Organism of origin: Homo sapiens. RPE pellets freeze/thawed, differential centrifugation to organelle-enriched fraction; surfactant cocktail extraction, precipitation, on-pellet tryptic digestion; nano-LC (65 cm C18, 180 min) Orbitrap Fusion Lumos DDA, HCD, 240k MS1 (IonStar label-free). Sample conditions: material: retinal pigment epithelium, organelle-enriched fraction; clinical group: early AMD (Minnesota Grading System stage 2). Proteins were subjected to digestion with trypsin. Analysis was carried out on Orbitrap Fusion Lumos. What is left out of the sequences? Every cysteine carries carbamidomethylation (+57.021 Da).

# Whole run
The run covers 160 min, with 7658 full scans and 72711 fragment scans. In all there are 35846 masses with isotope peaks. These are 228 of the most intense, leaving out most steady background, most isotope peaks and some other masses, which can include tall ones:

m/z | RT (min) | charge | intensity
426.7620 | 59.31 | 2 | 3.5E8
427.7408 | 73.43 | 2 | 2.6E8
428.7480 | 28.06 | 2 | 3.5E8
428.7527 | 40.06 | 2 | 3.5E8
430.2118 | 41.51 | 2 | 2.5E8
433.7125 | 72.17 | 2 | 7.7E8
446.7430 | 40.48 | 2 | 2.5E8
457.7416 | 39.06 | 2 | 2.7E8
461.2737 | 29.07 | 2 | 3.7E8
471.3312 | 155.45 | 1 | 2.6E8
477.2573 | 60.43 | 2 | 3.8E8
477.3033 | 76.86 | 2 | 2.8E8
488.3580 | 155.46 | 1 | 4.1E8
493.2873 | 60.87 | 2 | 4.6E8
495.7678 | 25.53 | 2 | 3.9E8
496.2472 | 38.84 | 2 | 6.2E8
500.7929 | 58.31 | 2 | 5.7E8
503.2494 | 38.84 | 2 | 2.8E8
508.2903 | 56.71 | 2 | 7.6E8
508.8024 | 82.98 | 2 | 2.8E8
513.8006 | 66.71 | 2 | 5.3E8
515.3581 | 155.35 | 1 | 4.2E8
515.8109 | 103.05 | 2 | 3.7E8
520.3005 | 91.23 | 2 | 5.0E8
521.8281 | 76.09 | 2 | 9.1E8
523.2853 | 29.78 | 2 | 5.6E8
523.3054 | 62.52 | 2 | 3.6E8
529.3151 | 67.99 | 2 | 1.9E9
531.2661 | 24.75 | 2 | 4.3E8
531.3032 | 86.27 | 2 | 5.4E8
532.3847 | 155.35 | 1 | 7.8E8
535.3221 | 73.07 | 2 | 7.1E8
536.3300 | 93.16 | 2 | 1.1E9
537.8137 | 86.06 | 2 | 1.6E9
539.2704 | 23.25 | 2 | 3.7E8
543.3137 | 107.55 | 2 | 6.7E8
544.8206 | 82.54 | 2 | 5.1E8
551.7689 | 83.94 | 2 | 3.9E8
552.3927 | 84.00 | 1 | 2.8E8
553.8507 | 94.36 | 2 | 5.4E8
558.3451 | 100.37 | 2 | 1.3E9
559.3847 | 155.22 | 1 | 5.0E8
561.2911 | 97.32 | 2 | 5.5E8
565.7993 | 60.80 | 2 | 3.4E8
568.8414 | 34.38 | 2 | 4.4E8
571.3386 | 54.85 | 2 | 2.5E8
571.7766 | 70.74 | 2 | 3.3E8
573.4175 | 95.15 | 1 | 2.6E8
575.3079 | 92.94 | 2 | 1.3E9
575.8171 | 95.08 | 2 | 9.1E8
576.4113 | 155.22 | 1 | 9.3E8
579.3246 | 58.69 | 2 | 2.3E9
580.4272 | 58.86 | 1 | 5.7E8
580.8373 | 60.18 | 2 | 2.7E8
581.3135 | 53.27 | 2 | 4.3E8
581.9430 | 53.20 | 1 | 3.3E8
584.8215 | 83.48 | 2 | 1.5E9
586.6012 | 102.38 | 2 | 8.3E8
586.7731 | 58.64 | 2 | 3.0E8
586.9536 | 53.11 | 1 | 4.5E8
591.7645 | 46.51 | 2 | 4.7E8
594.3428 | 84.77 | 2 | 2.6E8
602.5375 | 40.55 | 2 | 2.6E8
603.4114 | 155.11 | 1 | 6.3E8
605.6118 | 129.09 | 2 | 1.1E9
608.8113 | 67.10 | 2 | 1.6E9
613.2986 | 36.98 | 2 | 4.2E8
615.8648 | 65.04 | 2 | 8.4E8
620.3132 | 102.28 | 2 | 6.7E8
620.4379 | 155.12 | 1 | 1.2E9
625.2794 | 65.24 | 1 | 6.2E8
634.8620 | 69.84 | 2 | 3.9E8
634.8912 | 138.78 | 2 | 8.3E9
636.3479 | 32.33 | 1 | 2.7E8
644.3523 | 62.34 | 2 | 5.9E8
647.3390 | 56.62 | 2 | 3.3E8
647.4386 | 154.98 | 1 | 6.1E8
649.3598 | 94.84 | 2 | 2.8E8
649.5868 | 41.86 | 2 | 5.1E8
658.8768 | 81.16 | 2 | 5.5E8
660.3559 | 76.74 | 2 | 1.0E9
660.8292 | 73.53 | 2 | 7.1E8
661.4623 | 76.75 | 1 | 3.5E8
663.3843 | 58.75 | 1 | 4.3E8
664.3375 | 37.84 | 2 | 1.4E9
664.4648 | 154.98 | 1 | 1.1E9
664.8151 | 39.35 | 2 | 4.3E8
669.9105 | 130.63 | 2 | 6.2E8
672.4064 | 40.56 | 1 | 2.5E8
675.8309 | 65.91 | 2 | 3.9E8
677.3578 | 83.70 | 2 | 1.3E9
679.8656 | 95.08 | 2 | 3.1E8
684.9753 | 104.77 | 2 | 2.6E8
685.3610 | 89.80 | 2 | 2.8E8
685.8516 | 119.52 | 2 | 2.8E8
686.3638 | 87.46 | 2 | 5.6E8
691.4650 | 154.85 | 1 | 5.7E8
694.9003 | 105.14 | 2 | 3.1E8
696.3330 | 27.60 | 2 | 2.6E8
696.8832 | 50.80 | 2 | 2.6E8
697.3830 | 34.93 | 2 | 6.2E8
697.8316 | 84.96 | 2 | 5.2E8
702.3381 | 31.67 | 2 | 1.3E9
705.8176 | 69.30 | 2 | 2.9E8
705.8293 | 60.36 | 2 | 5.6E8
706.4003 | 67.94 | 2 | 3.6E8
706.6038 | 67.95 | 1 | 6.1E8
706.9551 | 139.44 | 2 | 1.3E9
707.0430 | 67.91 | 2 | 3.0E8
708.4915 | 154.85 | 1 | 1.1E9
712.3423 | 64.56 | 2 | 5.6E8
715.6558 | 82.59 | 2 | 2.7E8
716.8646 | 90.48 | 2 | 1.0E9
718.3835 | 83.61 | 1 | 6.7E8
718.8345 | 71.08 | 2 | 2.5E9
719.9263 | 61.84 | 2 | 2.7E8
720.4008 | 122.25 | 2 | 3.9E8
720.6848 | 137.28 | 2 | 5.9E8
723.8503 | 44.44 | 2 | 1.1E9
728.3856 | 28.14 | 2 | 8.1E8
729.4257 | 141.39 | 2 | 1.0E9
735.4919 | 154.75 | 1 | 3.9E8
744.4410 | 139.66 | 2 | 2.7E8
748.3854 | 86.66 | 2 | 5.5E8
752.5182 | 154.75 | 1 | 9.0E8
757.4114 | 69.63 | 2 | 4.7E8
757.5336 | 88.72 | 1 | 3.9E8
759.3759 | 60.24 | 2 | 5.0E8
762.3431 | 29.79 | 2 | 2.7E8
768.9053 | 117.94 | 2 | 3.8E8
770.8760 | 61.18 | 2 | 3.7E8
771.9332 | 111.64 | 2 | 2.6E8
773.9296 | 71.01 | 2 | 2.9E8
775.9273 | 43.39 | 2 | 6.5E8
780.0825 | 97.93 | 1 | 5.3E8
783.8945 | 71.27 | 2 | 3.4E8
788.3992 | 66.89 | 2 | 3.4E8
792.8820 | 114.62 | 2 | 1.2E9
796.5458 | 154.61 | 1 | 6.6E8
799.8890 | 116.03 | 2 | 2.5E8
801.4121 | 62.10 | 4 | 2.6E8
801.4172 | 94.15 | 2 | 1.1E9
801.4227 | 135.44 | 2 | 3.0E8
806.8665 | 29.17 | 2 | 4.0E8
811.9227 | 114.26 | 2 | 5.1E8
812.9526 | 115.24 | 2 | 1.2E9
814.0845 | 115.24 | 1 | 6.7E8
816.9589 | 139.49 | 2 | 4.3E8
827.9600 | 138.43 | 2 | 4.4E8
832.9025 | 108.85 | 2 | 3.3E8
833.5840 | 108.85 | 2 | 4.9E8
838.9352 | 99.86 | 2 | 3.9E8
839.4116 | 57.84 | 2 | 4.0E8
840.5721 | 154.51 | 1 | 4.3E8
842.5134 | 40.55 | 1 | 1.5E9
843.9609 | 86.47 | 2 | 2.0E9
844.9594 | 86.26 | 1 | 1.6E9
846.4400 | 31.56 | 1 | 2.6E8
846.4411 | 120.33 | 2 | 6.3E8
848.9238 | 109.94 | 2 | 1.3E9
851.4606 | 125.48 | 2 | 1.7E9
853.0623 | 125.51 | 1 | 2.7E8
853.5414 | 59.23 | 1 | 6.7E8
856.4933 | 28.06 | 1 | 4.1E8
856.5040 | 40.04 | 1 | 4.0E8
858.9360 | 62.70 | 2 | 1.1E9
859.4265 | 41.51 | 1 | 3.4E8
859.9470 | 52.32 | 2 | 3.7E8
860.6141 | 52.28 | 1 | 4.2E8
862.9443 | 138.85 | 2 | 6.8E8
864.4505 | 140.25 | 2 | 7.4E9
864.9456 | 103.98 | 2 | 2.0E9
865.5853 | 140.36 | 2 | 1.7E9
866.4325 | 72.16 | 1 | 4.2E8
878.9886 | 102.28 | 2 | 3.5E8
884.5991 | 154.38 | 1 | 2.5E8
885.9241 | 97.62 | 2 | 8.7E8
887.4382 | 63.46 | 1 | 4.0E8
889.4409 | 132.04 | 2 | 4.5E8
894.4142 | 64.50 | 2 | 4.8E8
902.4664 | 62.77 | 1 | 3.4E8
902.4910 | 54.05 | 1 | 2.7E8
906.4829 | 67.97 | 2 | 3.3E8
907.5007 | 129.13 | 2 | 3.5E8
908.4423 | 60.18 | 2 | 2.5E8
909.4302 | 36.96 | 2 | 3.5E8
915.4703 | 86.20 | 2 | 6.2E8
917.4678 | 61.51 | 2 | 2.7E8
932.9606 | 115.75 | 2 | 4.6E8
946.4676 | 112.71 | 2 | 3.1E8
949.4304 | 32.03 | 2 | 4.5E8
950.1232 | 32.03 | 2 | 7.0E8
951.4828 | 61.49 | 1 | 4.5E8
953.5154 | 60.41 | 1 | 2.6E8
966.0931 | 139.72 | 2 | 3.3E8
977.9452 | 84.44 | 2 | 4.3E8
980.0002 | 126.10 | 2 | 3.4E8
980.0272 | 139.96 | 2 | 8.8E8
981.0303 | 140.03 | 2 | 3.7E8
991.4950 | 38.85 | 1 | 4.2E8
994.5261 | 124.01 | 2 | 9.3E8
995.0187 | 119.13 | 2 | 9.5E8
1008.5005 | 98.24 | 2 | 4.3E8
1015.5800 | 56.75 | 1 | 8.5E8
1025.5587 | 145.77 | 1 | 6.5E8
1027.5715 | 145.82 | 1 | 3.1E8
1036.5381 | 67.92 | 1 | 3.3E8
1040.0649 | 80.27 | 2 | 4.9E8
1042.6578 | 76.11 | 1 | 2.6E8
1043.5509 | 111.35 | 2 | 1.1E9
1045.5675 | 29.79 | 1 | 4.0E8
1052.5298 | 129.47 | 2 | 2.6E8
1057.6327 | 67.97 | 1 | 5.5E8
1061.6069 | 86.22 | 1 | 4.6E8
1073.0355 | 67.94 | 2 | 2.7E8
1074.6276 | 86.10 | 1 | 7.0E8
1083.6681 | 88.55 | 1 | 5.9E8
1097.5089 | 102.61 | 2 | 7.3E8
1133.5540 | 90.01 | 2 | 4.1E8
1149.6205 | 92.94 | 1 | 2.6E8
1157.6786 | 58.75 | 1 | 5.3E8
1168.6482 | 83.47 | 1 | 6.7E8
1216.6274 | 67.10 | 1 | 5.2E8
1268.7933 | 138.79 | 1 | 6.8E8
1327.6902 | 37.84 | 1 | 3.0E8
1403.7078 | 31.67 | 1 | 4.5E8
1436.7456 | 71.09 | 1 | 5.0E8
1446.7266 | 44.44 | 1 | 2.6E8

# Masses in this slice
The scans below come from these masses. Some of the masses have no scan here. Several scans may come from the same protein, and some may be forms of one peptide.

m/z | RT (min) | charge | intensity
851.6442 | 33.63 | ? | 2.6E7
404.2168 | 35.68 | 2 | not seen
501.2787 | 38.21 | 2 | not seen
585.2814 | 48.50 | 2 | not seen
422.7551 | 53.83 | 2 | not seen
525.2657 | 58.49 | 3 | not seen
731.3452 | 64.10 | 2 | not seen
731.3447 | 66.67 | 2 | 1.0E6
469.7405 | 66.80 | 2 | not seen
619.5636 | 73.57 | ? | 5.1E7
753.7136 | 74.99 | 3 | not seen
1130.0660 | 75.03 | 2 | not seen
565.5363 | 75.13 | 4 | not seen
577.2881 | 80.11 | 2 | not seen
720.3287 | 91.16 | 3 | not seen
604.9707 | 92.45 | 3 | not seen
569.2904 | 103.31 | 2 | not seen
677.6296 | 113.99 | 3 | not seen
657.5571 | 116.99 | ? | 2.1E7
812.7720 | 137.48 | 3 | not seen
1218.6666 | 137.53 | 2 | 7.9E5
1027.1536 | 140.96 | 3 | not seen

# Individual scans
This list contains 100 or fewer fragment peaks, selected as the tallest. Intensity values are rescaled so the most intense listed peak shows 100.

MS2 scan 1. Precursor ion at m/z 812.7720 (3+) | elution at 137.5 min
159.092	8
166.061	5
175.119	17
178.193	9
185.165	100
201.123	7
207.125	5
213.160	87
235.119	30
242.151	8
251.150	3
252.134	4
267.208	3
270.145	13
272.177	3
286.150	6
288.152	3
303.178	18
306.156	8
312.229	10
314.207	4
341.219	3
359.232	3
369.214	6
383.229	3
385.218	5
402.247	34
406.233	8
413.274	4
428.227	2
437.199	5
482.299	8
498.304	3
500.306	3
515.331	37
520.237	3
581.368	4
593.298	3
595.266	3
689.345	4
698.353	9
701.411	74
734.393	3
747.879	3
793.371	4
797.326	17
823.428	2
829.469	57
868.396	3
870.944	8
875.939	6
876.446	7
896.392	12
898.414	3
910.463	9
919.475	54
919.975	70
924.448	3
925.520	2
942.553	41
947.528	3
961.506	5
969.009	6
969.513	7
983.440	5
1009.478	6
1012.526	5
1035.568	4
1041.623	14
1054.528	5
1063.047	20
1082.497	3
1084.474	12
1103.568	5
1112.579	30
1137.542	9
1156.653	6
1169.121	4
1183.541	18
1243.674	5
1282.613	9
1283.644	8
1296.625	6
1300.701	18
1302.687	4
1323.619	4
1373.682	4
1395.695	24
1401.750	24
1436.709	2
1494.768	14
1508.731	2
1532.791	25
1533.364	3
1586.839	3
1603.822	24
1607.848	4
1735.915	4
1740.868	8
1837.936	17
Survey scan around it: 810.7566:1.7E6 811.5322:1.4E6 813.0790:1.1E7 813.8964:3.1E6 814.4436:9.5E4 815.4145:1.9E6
Shortlist:
* VLVTSVPHAMTGSDVLQWIVQR, probability 99%
Ion assignments:
  185.165 a2
  213.160 b2
  701.411 y5
  919.975 y16^2+ M+1
  829.469 y6
  919.475 y16^2+
  942.553 y7
  515.331 y4
  402.247 y3
  1112.579 y20^2+
  235.119 internal-PH
  1532.791 y13
  1603.822 y14
  1401.750 y12
  1395.695 b14
  1063.047 y19^2+
  303.178 y2
  1300.701 y11
  1837.936 y16
  175.119 y1
  1041.623 y8
  1494.768 b15
  312.229 b3
  698.353 b14^2+
  910.463 y16-18^2+
  870.944 y15^2+
  159.092 immonium W
  482.299 b5-18
  242.151 internal-LQ
  1740.868 y15
  306.156 internal-PHA
  201.123 internal-VT
  969.513 y17^2+ M+1
  286.150 y2-17
  1156.653 y9
  969.009 y17^2+
  437.199 internal-PHAM
  1243.674 y10
  1054.528 y19-17^2+
  385.218 y3-17
  1012.526 y18^2+
  1103.568 y20-18^2+
  961.506 b18^2+
  207.125 internal-PH-28
  413.274 b4
  689.345 b14-18^2+
  1607.848 b16
  1735.915 b17
  581.368 b6-18
  1035.568 b10
  1169.121 y21^2+
  314.207 internal-LVT
  500.306 b5
  341.219 internal-VLQ
  747.879 b15^2+
  595.266 internal-PHAMTG
  498.304 y4-17
  925.520 y7-17
  428.227 internal-LQW

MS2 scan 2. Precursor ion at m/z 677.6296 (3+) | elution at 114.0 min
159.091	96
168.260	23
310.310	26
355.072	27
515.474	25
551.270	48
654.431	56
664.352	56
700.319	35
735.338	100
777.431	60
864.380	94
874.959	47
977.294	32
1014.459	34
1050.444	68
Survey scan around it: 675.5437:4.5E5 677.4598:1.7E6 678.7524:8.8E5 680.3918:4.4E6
Shortlist:
* EFSGENLGFWEACEDLK, probability 60%
* anything else, probability 40%
Ion assignments:
  735.338 y6
  159.091 immonium W
  864.380 y7
  1050.444 y8

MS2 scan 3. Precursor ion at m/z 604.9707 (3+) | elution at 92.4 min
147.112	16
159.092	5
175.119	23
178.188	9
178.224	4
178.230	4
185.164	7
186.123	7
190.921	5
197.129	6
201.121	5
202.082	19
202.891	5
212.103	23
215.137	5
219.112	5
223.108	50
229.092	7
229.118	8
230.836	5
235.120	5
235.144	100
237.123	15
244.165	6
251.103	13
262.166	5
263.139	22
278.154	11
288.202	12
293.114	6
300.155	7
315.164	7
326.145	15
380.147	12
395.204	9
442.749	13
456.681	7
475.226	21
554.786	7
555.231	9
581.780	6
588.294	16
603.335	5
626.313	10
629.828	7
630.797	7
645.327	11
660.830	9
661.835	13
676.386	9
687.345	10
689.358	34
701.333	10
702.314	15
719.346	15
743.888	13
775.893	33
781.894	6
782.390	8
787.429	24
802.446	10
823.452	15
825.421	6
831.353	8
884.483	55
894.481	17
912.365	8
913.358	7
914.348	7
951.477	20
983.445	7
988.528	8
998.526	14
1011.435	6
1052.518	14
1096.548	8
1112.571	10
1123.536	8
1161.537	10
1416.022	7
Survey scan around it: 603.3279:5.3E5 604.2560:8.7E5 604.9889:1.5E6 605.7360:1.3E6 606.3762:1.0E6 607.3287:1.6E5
Shortlist:
* YVLDAAQTHIYM[Oxidation]LMK, probability 95%
* YVLDAAQTHIYMLM[Oxidation]K, probability 5%
Ion assignments (top candidate):
  235.144 a2
  775.893 y13^2+
  263.139 b2
  951.477 y7
  147.112 y1
  719.346 y12^2+
  1052.518 y8
  661.835 y11^2+
  743.888 y13-64^2+
  278.154 y2
  1112.571 b10
  687.345 y12-64^2+
  701.333 y5
  626.313 y10^2+
  555.231 internal-YM[Oxidation]LM
  988.528 y8-64
  300.155 internal-LDA
  629.828 y11-64^2+
  825.421 y14^2+

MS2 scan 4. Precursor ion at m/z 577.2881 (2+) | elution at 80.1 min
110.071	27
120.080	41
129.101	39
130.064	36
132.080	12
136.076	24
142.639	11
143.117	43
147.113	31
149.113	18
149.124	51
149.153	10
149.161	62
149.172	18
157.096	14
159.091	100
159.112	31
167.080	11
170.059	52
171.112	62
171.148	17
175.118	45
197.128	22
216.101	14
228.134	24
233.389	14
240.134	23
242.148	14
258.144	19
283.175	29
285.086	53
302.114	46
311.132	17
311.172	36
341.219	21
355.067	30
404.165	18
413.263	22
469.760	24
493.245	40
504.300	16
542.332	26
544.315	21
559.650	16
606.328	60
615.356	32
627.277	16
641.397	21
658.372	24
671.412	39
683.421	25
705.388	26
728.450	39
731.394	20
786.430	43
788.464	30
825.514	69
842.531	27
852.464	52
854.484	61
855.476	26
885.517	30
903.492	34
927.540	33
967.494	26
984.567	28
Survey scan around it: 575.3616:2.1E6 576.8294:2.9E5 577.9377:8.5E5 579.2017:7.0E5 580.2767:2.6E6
Shortlist:
* WDFVIM[Oxidation]QAK, probability 99%
Ion assignments:
  159.091 immonium W
  606.328 y5
  852.464 y7
  302.114 b2
  120.080 immonium F
  493.245 y4
  129.101 y1-18
  903.492 y8-64
  147.113 y1
  788.464 y7-64
  542.332 y5-64
  967.494 y8
  641.397 y6-64

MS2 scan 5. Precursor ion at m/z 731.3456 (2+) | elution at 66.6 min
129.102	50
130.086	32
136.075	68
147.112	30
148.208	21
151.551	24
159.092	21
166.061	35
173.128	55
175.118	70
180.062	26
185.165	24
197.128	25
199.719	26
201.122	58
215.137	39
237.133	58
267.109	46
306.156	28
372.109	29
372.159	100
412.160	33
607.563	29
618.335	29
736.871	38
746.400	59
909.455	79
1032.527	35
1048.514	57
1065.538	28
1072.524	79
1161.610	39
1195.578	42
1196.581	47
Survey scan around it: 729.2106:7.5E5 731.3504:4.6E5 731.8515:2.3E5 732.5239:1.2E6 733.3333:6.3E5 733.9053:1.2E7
Shortlist:
* EIM[Oxidation]YYQQALMR, probability 99%
Ion assignments:
  372.159 b3-18
  1072.524 y8
  909.455 y7
  175.118 y1
  136.075 immonium Y
  746.400 y6
  215.137 a2
  618.335 y5
  306.156 y2

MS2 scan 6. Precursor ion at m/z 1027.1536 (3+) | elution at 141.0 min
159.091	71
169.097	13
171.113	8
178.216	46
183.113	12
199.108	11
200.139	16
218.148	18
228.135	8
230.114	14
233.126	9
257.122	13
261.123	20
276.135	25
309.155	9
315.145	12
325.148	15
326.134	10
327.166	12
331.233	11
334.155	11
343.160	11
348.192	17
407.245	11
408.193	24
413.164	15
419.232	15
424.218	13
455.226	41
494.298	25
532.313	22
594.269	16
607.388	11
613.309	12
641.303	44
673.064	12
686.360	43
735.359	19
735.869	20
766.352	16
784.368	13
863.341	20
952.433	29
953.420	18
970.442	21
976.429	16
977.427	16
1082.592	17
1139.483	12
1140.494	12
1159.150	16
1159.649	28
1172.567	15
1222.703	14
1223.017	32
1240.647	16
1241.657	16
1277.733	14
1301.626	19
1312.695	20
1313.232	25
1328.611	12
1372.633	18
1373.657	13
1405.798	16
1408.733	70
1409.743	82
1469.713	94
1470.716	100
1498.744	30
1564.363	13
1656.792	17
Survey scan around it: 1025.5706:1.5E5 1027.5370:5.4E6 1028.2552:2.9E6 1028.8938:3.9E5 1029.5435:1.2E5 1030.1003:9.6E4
Shortlist:
* FQTPYFWPTQQWPAEDTDYAIYLAK, probability 90%
Ion assignments:
  1470.716 y13 M+1
  1469.713 y13
  159.091 immonium W
  641.303 internal-PTQQW
  455.226 internal-PTQQ
  952.433 b7-18
  276.135 b2
  494.298 y4
  408.193 internal-PYF
  970.442 b7
  735.359 y13^2+
  1301.626 y11
  218.148 y2
  953.420 b7-17
  348.192 internal-YAI
  766.352 b6-18
  594.269 internal-PYFW
  200.139 y2-18
  413.164 internal-PAED
  1172.567 y10
  784.368 b6
  327.166 internal-QTP
  607.388 y5
  331.233 y3
  309.155 internal-QTP-18

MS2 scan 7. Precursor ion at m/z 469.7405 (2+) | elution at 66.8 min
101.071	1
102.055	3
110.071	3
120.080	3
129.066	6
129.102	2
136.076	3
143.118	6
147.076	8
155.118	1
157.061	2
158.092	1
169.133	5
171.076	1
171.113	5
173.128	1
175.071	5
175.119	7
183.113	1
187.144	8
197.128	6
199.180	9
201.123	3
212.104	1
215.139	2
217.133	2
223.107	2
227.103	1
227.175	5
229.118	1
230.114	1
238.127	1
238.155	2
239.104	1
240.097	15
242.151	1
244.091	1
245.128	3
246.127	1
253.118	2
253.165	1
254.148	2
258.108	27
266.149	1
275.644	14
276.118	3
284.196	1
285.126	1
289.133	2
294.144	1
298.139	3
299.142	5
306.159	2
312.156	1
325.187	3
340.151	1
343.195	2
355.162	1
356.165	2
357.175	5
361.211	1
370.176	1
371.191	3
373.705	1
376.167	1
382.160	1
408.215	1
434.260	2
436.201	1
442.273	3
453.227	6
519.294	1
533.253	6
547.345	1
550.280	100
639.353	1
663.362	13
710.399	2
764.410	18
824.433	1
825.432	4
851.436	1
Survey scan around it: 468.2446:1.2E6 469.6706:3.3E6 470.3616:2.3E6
Shortlist:
* SSTLPFMR, probability 99%
Ion assignments:
  550.280 y4
  258.108 b3-18
  764.410 y6
  275.644 y4^2+
  663.362 y5
  187.144 internal-TL-28
  147.076 a2
  175.119 y1
  533.253 y4-17
  197.128 internal-TL-18
  453.227 y3
  175.071 b2
  371.191 b4-18
  276.118 b3
  245.128 internal-PF
  120.080 immonium F
  217.133 internal-PF-28
  289.133 y2-17
  215.139 internal-TL
  306.159 y2
  157.061 b2-18
  436.201 y3-17
  851.436 y7
  373.705 y6-18^2+
  158.092 y1-17
  376.167 internal-PFM

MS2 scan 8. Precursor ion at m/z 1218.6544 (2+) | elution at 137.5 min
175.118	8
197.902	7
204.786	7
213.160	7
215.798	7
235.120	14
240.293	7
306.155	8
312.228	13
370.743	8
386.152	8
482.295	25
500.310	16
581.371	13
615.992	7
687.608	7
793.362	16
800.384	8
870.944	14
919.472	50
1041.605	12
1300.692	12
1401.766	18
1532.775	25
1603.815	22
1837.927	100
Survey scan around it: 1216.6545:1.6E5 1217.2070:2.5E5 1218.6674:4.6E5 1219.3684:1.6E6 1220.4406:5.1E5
The same neutral mass as scan 1, at another charge and at about the same time. Shared peaks include scan 1's y8, y11, y12, y13, y14, y15^2+, y16 and y16^2+.
Shortlist:
* VLVTSVPHAMTGSDVLQWIVQR, probability 99%
Ion assignments:
  1837.927 y16
  919.472 y16^2+
  1532.775 y13
  482.295 b5-18
  1603.815 y14
  1401.766 y12
  500.310 b5
  870.944 y15^2+
  235.120 internal-PH
  581.371 b6-18
  312.228 b3
  1041.605 y8
  1300.692 y11
  175.118 y1
  306.155 internal-PHA
  213.160 b2

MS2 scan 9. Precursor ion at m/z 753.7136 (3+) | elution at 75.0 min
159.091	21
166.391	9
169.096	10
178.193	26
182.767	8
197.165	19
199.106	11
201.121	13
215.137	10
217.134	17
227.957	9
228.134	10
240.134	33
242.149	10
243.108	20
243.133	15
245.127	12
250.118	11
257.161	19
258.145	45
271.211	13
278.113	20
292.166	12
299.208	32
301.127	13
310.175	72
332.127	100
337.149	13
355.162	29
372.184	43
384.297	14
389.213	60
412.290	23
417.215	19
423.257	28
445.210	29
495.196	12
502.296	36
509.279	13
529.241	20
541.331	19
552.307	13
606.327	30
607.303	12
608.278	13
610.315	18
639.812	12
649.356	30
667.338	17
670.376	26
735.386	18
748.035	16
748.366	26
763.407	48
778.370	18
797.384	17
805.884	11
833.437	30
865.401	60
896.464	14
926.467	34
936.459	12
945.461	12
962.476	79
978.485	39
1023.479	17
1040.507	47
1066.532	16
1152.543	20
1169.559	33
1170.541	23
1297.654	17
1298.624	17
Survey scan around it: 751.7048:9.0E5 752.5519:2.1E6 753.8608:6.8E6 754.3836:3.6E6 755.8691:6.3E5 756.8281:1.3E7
Shortlist:
* KGILEEYEKENYNFLNQK, probability 99%
Ion assignments:
  962.476 b8
  389.213 y3
  763.407 y6
  1040.507 y8
  258.145 y2-17
  372.184 y3-17
  502.296 y4
  926.467 y7
  1169.559 y9
  299.208 b3
  649.356 y5
  833.437 b7
  748.366 prec-17^3+ M+1
  670.376 b6
  412.290 b4
  243.108 internal-NQ
  1152.543 y9-17
  278.113 internal-NY
  257.161 y2-18
  541.331 b5
  610.315 b10^2+
  1297.654 y10
  1023.479 y8-17
  797.384 b13-17^2+
  667.338 b11^2+
  748.035 prec-17^3+
  243.133 internal-LE
  384.297 a4
  271.211 a3
  945.461 b8-17
  805.884 b13^2+
  250.118 internal-NY-28
  215.137 internal-LE-28
  169.096 b2-17
  228.134 internal-LN

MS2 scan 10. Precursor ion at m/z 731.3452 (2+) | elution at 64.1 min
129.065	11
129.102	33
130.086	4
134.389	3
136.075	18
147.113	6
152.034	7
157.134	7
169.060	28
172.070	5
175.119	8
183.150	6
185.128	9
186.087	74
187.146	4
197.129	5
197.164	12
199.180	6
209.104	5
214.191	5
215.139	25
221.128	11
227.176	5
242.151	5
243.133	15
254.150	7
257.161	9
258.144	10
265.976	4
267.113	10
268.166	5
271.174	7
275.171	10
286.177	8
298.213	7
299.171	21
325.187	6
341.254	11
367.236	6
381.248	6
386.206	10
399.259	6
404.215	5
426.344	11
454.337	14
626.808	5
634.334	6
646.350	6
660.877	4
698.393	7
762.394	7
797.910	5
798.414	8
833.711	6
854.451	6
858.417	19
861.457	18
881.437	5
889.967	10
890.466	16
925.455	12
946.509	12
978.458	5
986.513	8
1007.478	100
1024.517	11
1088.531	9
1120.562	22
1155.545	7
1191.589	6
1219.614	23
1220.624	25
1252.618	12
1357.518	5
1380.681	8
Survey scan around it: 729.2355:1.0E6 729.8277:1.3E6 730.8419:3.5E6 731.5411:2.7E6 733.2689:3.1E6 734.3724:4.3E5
Shortlist:
* EIMYYQQALM[Oxidation]R, probability 90%
Ion assignments:
  215.139 a2
  136.075 immonium Y
  861.457 y7-64
  243.133 b2
  925.455 y7
  1024.517 y8-64
  1088.531 y8
  175.119 y1
  762.394 y6
  698.393 y6-64
  634.334 y5
Likely interfering peptide: KLVIPSELGYGER/2 at m/z 730.91, with b3 341.254, b4 454.337, y9 1007.478, y10 1120.562

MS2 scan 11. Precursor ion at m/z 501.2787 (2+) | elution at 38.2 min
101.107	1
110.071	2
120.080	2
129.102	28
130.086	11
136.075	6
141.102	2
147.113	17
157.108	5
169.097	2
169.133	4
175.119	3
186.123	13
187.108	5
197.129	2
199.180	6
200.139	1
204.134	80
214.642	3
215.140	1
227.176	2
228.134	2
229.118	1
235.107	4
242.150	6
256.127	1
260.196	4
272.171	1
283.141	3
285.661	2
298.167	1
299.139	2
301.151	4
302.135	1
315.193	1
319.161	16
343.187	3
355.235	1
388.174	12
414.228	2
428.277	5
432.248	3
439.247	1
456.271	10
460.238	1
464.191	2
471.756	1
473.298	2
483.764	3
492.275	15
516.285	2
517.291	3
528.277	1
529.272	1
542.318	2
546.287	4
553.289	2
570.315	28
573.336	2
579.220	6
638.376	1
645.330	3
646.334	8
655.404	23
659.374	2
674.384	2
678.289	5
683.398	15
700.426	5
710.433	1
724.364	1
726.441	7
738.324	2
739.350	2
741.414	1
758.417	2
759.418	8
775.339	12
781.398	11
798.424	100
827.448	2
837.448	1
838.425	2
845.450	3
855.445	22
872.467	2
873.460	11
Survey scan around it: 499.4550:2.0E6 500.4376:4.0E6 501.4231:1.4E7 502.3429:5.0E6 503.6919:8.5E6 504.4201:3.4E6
Shortlist:
* RWINIDGK, probability 99%
Ion assignments:
  798.424 b6
  204.134 y2
  129.102 y1-18
  570.315 b4
  655.404 a5
  855.445 b7
  147.113 y1
  319.161 y3
  683.398 b5
  492.275 prec-18^2+
  186.123 y2-18
  130.086 y1-17
  781.398 b6-17
  456.271 b3
  187.108 y2-17
  428.277 a3
  301.151 y3-18
  546.287 y5
  845.450 y7
  432.248 y4
  343.187 b2
  827.448 a7
  553.289 b4-17
  838.425 b7-17
  542.318 a4
  285.661 b4^2+
  228.134 internal-IN
  659.374 y6
  101.107 immonium K
  528.277 y5-18
  200.139 internal-IN-28
  229.118 internal-ID
  439.247 b3-17
  302.135 y3-17
  315.193 a2

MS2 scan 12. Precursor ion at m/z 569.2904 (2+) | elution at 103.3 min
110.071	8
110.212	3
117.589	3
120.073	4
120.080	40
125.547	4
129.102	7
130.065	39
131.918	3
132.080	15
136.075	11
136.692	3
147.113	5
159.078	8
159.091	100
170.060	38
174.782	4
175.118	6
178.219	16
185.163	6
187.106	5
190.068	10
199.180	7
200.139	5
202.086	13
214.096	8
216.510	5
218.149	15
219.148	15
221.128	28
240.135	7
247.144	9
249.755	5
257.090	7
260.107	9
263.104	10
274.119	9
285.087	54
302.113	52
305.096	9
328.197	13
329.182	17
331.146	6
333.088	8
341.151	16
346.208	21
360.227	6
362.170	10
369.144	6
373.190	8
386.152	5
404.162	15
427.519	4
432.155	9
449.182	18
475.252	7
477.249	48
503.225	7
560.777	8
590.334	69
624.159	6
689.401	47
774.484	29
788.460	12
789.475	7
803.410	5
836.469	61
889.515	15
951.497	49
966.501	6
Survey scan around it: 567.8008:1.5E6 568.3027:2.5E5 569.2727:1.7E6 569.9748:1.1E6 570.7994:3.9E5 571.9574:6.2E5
Compared with scan 4, the neutral mass is about 16.00 Da lighter. Shared peaks include scan 4's b2 and y1. Shifted by that mass: scan 4's y4 to 477.249, y5 to 590.334, y7 to 836.469, y8 to 951.497.
Shortlist:
* WDFVIMQAK, probability 99%
Ion assignments:
  159.091 immonium W
  590.334 y5
  836.469 y7
  302.113 b2
  951.497 y8
  477.249 y4
  689.401 y6
  120.080 immonium F
  346.208 y3
  449.182 b3
  329.182 y3-17
  218.149 y2
  219.148 internal-FV-28
  328.197 y3-18
  263.104 internal-DF
  362.170 internal-DFV
  260.107 internal-MQ
  274.119 a2
  247.144 internal-FV
  373.190 internal-IMQ
  560.777 prec-17^2+
  129.102 y1-18
  475.252 internal-DFVI
  360.227 internal-FVI
  331.146 internal-MQA
  147.113 y1
  200.139 y2-18

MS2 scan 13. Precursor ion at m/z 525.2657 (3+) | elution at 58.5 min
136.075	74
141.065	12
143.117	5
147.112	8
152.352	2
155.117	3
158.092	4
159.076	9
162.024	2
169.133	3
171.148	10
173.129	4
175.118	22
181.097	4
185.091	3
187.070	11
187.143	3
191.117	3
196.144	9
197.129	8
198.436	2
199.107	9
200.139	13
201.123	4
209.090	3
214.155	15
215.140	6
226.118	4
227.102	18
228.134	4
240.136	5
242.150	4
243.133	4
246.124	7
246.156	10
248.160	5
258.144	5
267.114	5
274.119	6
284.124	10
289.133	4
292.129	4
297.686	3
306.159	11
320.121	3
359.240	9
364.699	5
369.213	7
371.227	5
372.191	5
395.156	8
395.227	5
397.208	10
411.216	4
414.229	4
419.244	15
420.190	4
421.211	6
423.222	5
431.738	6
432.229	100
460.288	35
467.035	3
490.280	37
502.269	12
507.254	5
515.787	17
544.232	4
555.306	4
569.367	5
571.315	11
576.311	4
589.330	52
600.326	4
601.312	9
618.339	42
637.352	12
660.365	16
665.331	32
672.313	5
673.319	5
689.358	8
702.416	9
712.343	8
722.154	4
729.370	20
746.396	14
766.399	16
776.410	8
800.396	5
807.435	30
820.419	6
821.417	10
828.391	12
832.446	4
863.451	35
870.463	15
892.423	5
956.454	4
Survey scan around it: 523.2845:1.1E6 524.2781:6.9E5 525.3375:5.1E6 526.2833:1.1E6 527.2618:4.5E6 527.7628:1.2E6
Against scan 5, the neutral mass is about 112.10 Da heavier. Shared peaks include scan 5's y1, y2, y5 and y6.
Shortlist:
* KEIMYYQQALMR, probability 99%
Ion assignments:
  136.075 immonium Y
  618.339 y5
  490.280 y4
  665.331 b5
  175.118 y1
  729.370 y6-17
  419.244 y3
  746.396 y6
  828.391 b6
  502.269 b4
  306.159 y2
  601.312 y5-17
  371.227 b3
  800.396 a6
  240.136 b2-18
  258.144 b2
  289.133 y2-17
  956.454 b7
  420.190 internal-YQQ
  158.092 y1-17

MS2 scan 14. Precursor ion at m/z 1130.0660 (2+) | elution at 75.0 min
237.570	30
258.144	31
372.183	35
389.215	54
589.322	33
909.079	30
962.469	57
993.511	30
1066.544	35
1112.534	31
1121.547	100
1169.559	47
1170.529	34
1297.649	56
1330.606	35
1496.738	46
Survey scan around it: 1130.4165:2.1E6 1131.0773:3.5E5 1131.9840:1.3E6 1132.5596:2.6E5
Same neutral mass as scan 9, in a different charge state and at about the same time. Recurring here: that scan's b8, y3, y9 and y10.
Shortlist:
* KGILEEYEKENYNFLNQK, probability 60%
* anything else, probability 40%
Ion assignments:
  1121.547 prec-17^2+
  962.469 b8
  1297.649 y10
  389.215 y3
  1169.559 y9
  1496.738 b12
  372.183 y3-17
  258.144 y2-17

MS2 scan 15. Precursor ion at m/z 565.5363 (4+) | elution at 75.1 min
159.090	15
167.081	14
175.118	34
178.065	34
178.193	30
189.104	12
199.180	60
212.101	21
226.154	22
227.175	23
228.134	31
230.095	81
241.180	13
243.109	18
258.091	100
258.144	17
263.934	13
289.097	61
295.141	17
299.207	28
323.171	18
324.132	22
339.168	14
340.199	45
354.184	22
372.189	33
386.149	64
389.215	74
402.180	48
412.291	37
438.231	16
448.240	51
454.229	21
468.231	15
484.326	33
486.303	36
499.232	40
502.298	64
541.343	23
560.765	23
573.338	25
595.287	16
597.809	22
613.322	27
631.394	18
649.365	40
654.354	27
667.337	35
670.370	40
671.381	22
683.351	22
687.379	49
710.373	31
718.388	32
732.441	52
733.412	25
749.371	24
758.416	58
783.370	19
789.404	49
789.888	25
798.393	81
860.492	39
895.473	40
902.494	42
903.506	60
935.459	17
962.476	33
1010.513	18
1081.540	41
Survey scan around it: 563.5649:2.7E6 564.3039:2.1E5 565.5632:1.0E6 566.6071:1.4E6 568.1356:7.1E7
The same neutral mass as scan 9, in a different charge state and at about the same time. Shared peaks include that scan's b4, b5, b6, b8, b11^2+, y3, y4 and y5.
Shortlist:
* KGILEEYEKENYNFLNQK, probability 99%
Ion assignments:
  389.215 y3
  502.298 y4
  649.365 y5
  670.370 b6
  412.291 b4
  667.337 b11^2+
  372.189 y3-17
  962.476 b8
  299.207 b3
  541.343 b5
  258.144 y2-17

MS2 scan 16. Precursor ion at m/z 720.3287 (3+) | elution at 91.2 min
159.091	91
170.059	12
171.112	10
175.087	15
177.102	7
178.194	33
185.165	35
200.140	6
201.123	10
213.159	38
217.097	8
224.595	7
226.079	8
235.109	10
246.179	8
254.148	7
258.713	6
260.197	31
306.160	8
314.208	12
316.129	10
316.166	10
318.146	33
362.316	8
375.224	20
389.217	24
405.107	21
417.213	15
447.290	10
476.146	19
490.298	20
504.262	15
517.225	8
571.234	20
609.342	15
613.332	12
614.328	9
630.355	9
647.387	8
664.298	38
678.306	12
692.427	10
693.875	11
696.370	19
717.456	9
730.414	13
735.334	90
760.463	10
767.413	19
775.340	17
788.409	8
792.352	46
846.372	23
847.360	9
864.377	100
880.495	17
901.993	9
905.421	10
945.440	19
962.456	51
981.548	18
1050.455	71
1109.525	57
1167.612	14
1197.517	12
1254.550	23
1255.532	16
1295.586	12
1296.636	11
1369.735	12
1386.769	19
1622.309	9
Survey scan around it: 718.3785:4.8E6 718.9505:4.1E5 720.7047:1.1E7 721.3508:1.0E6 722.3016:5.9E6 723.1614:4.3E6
Shortlist:
* KEFSGENLGFWEACEDLK, probability 99%
Ion assignments:
  864.377 y7
  159.091 immonium W
  735.334 y6
  1050.455 y8
  1109.525 b10
  962.456 b9
  792.352 b7
  664.298 y5
  260.197 y2
  846.372 y7-18
  1254.550 y10
  405.107 internal-CED
  375.224 y3
  945.440 b9-17
  476.146 internal-ACED
  504.262 y4
  1197.517 y9
  678.306 b6
  235.109 internal-FS
  171.112 internal-LG
  316.129 internal-WE
  847.360 y7-17
  517.225 y8-17^2+
  217.097 internal-FS-18

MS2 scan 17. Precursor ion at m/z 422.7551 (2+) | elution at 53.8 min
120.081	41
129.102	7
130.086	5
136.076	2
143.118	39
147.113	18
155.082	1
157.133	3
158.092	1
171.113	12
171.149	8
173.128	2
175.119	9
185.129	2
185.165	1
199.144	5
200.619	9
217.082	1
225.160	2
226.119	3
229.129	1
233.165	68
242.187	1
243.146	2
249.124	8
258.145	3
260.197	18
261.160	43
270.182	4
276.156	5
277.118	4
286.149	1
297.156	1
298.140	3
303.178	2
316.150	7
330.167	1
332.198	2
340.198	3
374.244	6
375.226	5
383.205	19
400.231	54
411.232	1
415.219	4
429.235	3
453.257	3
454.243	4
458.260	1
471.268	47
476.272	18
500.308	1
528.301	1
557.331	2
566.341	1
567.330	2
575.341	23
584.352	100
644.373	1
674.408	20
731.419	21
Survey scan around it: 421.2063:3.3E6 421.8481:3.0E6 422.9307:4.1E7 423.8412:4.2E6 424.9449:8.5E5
Shortlist:
* LFLAPGAR, probability 99%
Ion assignments:
  584.352 y6
  233.165 a2
  400.231 y4
  471.268 y5
  261.160 b2
  120.081 immonium F
  731.419 y7
  383.205 y4-17
  175.119 y1
  200.619 y4^2+
  374.244 b3
  454.243 y5-17
  226.119 internal-APG
  157.133 internal-LA-28
  303.178 y3
  185.129 internal-LA
  332.198 internal-FLA
  567.330 y6-17
  286.149 y3-17
  158.092 y1-17
  155.082 internal-PG
  297.156 internal-APGA
  229.129 y2-17
Likely interfering peptide: GLVVTDLK/2 at m/z 422.76, with y1 147.113, b2 171.113, y2 260.197, b3 270.182, y3 375.226, y4 476.272, y5 575.341, y6 674.408

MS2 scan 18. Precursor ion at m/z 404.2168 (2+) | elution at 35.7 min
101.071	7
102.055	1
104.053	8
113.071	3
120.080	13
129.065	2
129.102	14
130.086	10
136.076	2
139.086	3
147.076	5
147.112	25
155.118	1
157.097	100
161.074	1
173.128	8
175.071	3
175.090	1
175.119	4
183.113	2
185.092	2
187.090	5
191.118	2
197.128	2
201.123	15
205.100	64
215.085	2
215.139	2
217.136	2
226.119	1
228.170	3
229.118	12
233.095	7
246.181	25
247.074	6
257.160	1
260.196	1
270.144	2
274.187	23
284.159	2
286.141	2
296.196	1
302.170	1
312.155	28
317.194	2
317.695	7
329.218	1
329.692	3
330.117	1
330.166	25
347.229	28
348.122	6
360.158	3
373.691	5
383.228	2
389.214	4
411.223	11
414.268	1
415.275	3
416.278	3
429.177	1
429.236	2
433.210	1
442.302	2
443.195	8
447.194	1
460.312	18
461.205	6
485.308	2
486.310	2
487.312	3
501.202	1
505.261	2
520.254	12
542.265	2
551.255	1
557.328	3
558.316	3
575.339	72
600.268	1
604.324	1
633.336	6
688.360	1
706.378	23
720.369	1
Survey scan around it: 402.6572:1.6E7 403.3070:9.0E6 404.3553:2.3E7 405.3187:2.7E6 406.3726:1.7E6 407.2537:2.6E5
Shortlist:
* TMDITVK, probability 99%
Ion assignments:
  575.339 y5
  205.100 a2
  347.229 y3
  312.155 internal-DIT-18
  147.112 y1
  330.166 internal-DIT
  246.181 y2
  706.378 y6
  460.312 y4
  201.123 internal-TV
  129.102 y1-18
  229.118 internal-DI
  130.086 y1-17
  443.195 b4-18
  173.128 internal-TV-28
  104.053 immonium M
  233.095 b2
  348.122 b3
  461.205 b4
  247.074 internal-MD
  360.158 internal-MDI
  228.170 y2-18
  557.328 y5-18
  558.316 y5-17
  197.128 internal-IT-18
  215.139 internal-IT
  442.302 y4-18
  215.085 b2-18
  183.113 internal-TV-18
  429.236 internal-DITV
  329.218 y3-18
  433.210 a4

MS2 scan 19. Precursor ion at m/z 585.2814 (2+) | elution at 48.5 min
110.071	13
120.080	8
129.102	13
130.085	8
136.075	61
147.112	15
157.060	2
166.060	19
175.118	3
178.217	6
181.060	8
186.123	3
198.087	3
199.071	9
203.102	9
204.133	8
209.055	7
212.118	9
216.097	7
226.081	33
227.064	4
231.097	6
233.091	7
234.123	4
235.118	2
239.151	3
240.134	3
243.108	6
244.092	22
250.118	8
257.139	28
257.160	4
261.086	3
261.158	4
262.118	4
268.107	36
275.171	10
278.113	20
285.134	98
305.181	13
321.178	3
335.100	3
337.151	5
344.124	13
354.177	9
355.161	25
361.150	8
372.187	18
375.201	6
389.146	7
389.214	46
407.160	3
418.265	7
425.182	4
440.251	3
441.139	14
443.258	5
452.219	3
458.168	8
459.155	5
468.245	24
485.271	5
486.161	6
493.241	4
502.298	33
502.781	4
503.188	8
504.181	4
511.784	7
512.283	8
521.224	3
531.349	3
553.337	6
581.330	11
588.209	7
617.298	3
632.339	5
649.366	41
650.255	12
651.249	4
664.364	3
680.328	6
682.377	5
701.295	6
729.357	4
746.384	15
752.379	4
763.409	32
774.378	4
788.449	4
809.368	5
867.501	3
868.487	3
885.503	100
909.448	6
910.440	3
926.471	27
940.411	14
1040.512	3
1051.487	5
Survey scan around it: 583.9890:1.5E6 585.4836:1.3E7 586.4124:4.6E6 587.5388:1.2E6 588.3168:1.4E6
Relative to scan 15, the neutral mass is about 1089.57 Da lighter. Recurring here: scan 15's y3, y4 and y5.
Shortlist:
* ENYNFLNQK, probability 99%
Ion assignments:
  136.075 immonium Y
  389.214 y3
  649.366 y5
  226.081 b2-18
  502.298 y4
  763.409 y6
  926.471 y7
  244.092 b2
  372.187 y3-17
  746.384 y6-17
  147.112 y1
  129.102 y1-18
  650.255 b5-18
  275.171 y2
  503.188 b4-18
  130.085 y1-17
  120.080 immonium F
  389.146 b3-18
  216.097 a2
  375.201 internal-NFL
  909.448 y7-17
  485.271 y4-17
  632.339 y5-17
  425.182 internal-YNF
  227.064 b2-17
  257.160 y2-18
  407.160 b3
  1040.512 y8

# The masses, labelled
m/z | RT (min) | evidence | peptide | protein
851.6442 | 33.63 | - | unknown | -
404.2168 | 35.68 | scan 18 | TMDITVK | RGS9
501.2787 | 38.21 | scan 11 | RWINIDGK | RGS9
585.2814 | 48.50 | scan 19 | ENYNFLNQK | RGS9
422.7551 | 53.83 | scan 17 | LFLAPGAR | RGS9
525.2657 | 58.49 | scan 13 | KEIMYYQQALMR | RGS9
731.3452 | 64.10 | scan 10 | EIMYYQQALM[Oxidation]R | RGS9
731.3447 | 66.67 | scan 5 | EIM[Oxidation]YYQQALMR | RGS9
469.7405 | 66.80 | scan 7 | SSTLPFMR | RGS9
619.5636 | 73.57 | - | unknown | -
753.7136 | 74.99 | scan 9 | KGILEEYEKENYNFLNQK | RGS9
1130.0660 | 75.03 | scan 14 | KGILEEYEKENYNFLNQK (uncertain) | RGS9, if the peptide is right
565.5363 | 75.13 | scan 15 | KGILEEYEKENYNFLNQK | RGS9
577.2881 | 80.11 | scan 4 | WDFVIM[Oxidation]QAK | RGS9
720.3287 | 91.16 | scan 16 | KEFSGENLGFWEACEDLK | RGS9
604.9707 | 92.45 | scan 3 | YVLDAAQTHIYM[Oxidation]LMK (site uncertain) | RGS9
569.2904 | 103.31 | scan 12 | WDFVIMQAK | RGS9
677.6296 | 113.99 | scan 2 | EFSGENLGFWEACEDLK (uncertain) | RGS9, if the peptide is right
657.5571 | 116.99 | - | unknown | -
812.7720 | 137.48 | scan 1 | VLVTSVPHAMTGSDVLQWIVQR | RGS9
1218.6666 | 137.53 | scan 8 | VLVTSVPHAMTGSDVLQWIVQR | RGS9
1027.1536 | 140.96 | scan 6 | FQTPYFWPTQQWPAEDTDYAIYLAK | RGS9

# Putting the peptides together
- Scans 1, 3, 4, 5, 6, 7, 8, 9, 10, 11, 12, 13, 15, 16, 17, 18 and 19: 13 peptides of Regulator of G-protein signaling 9 (RGS9, O75916). These scans cover residues 41-62, 103-127, 133-150, 155-163, 227-238, 322-339, 356-378, 386-400 and 430-437 of its 674 residues. Scans 2 and 14 may belong here too.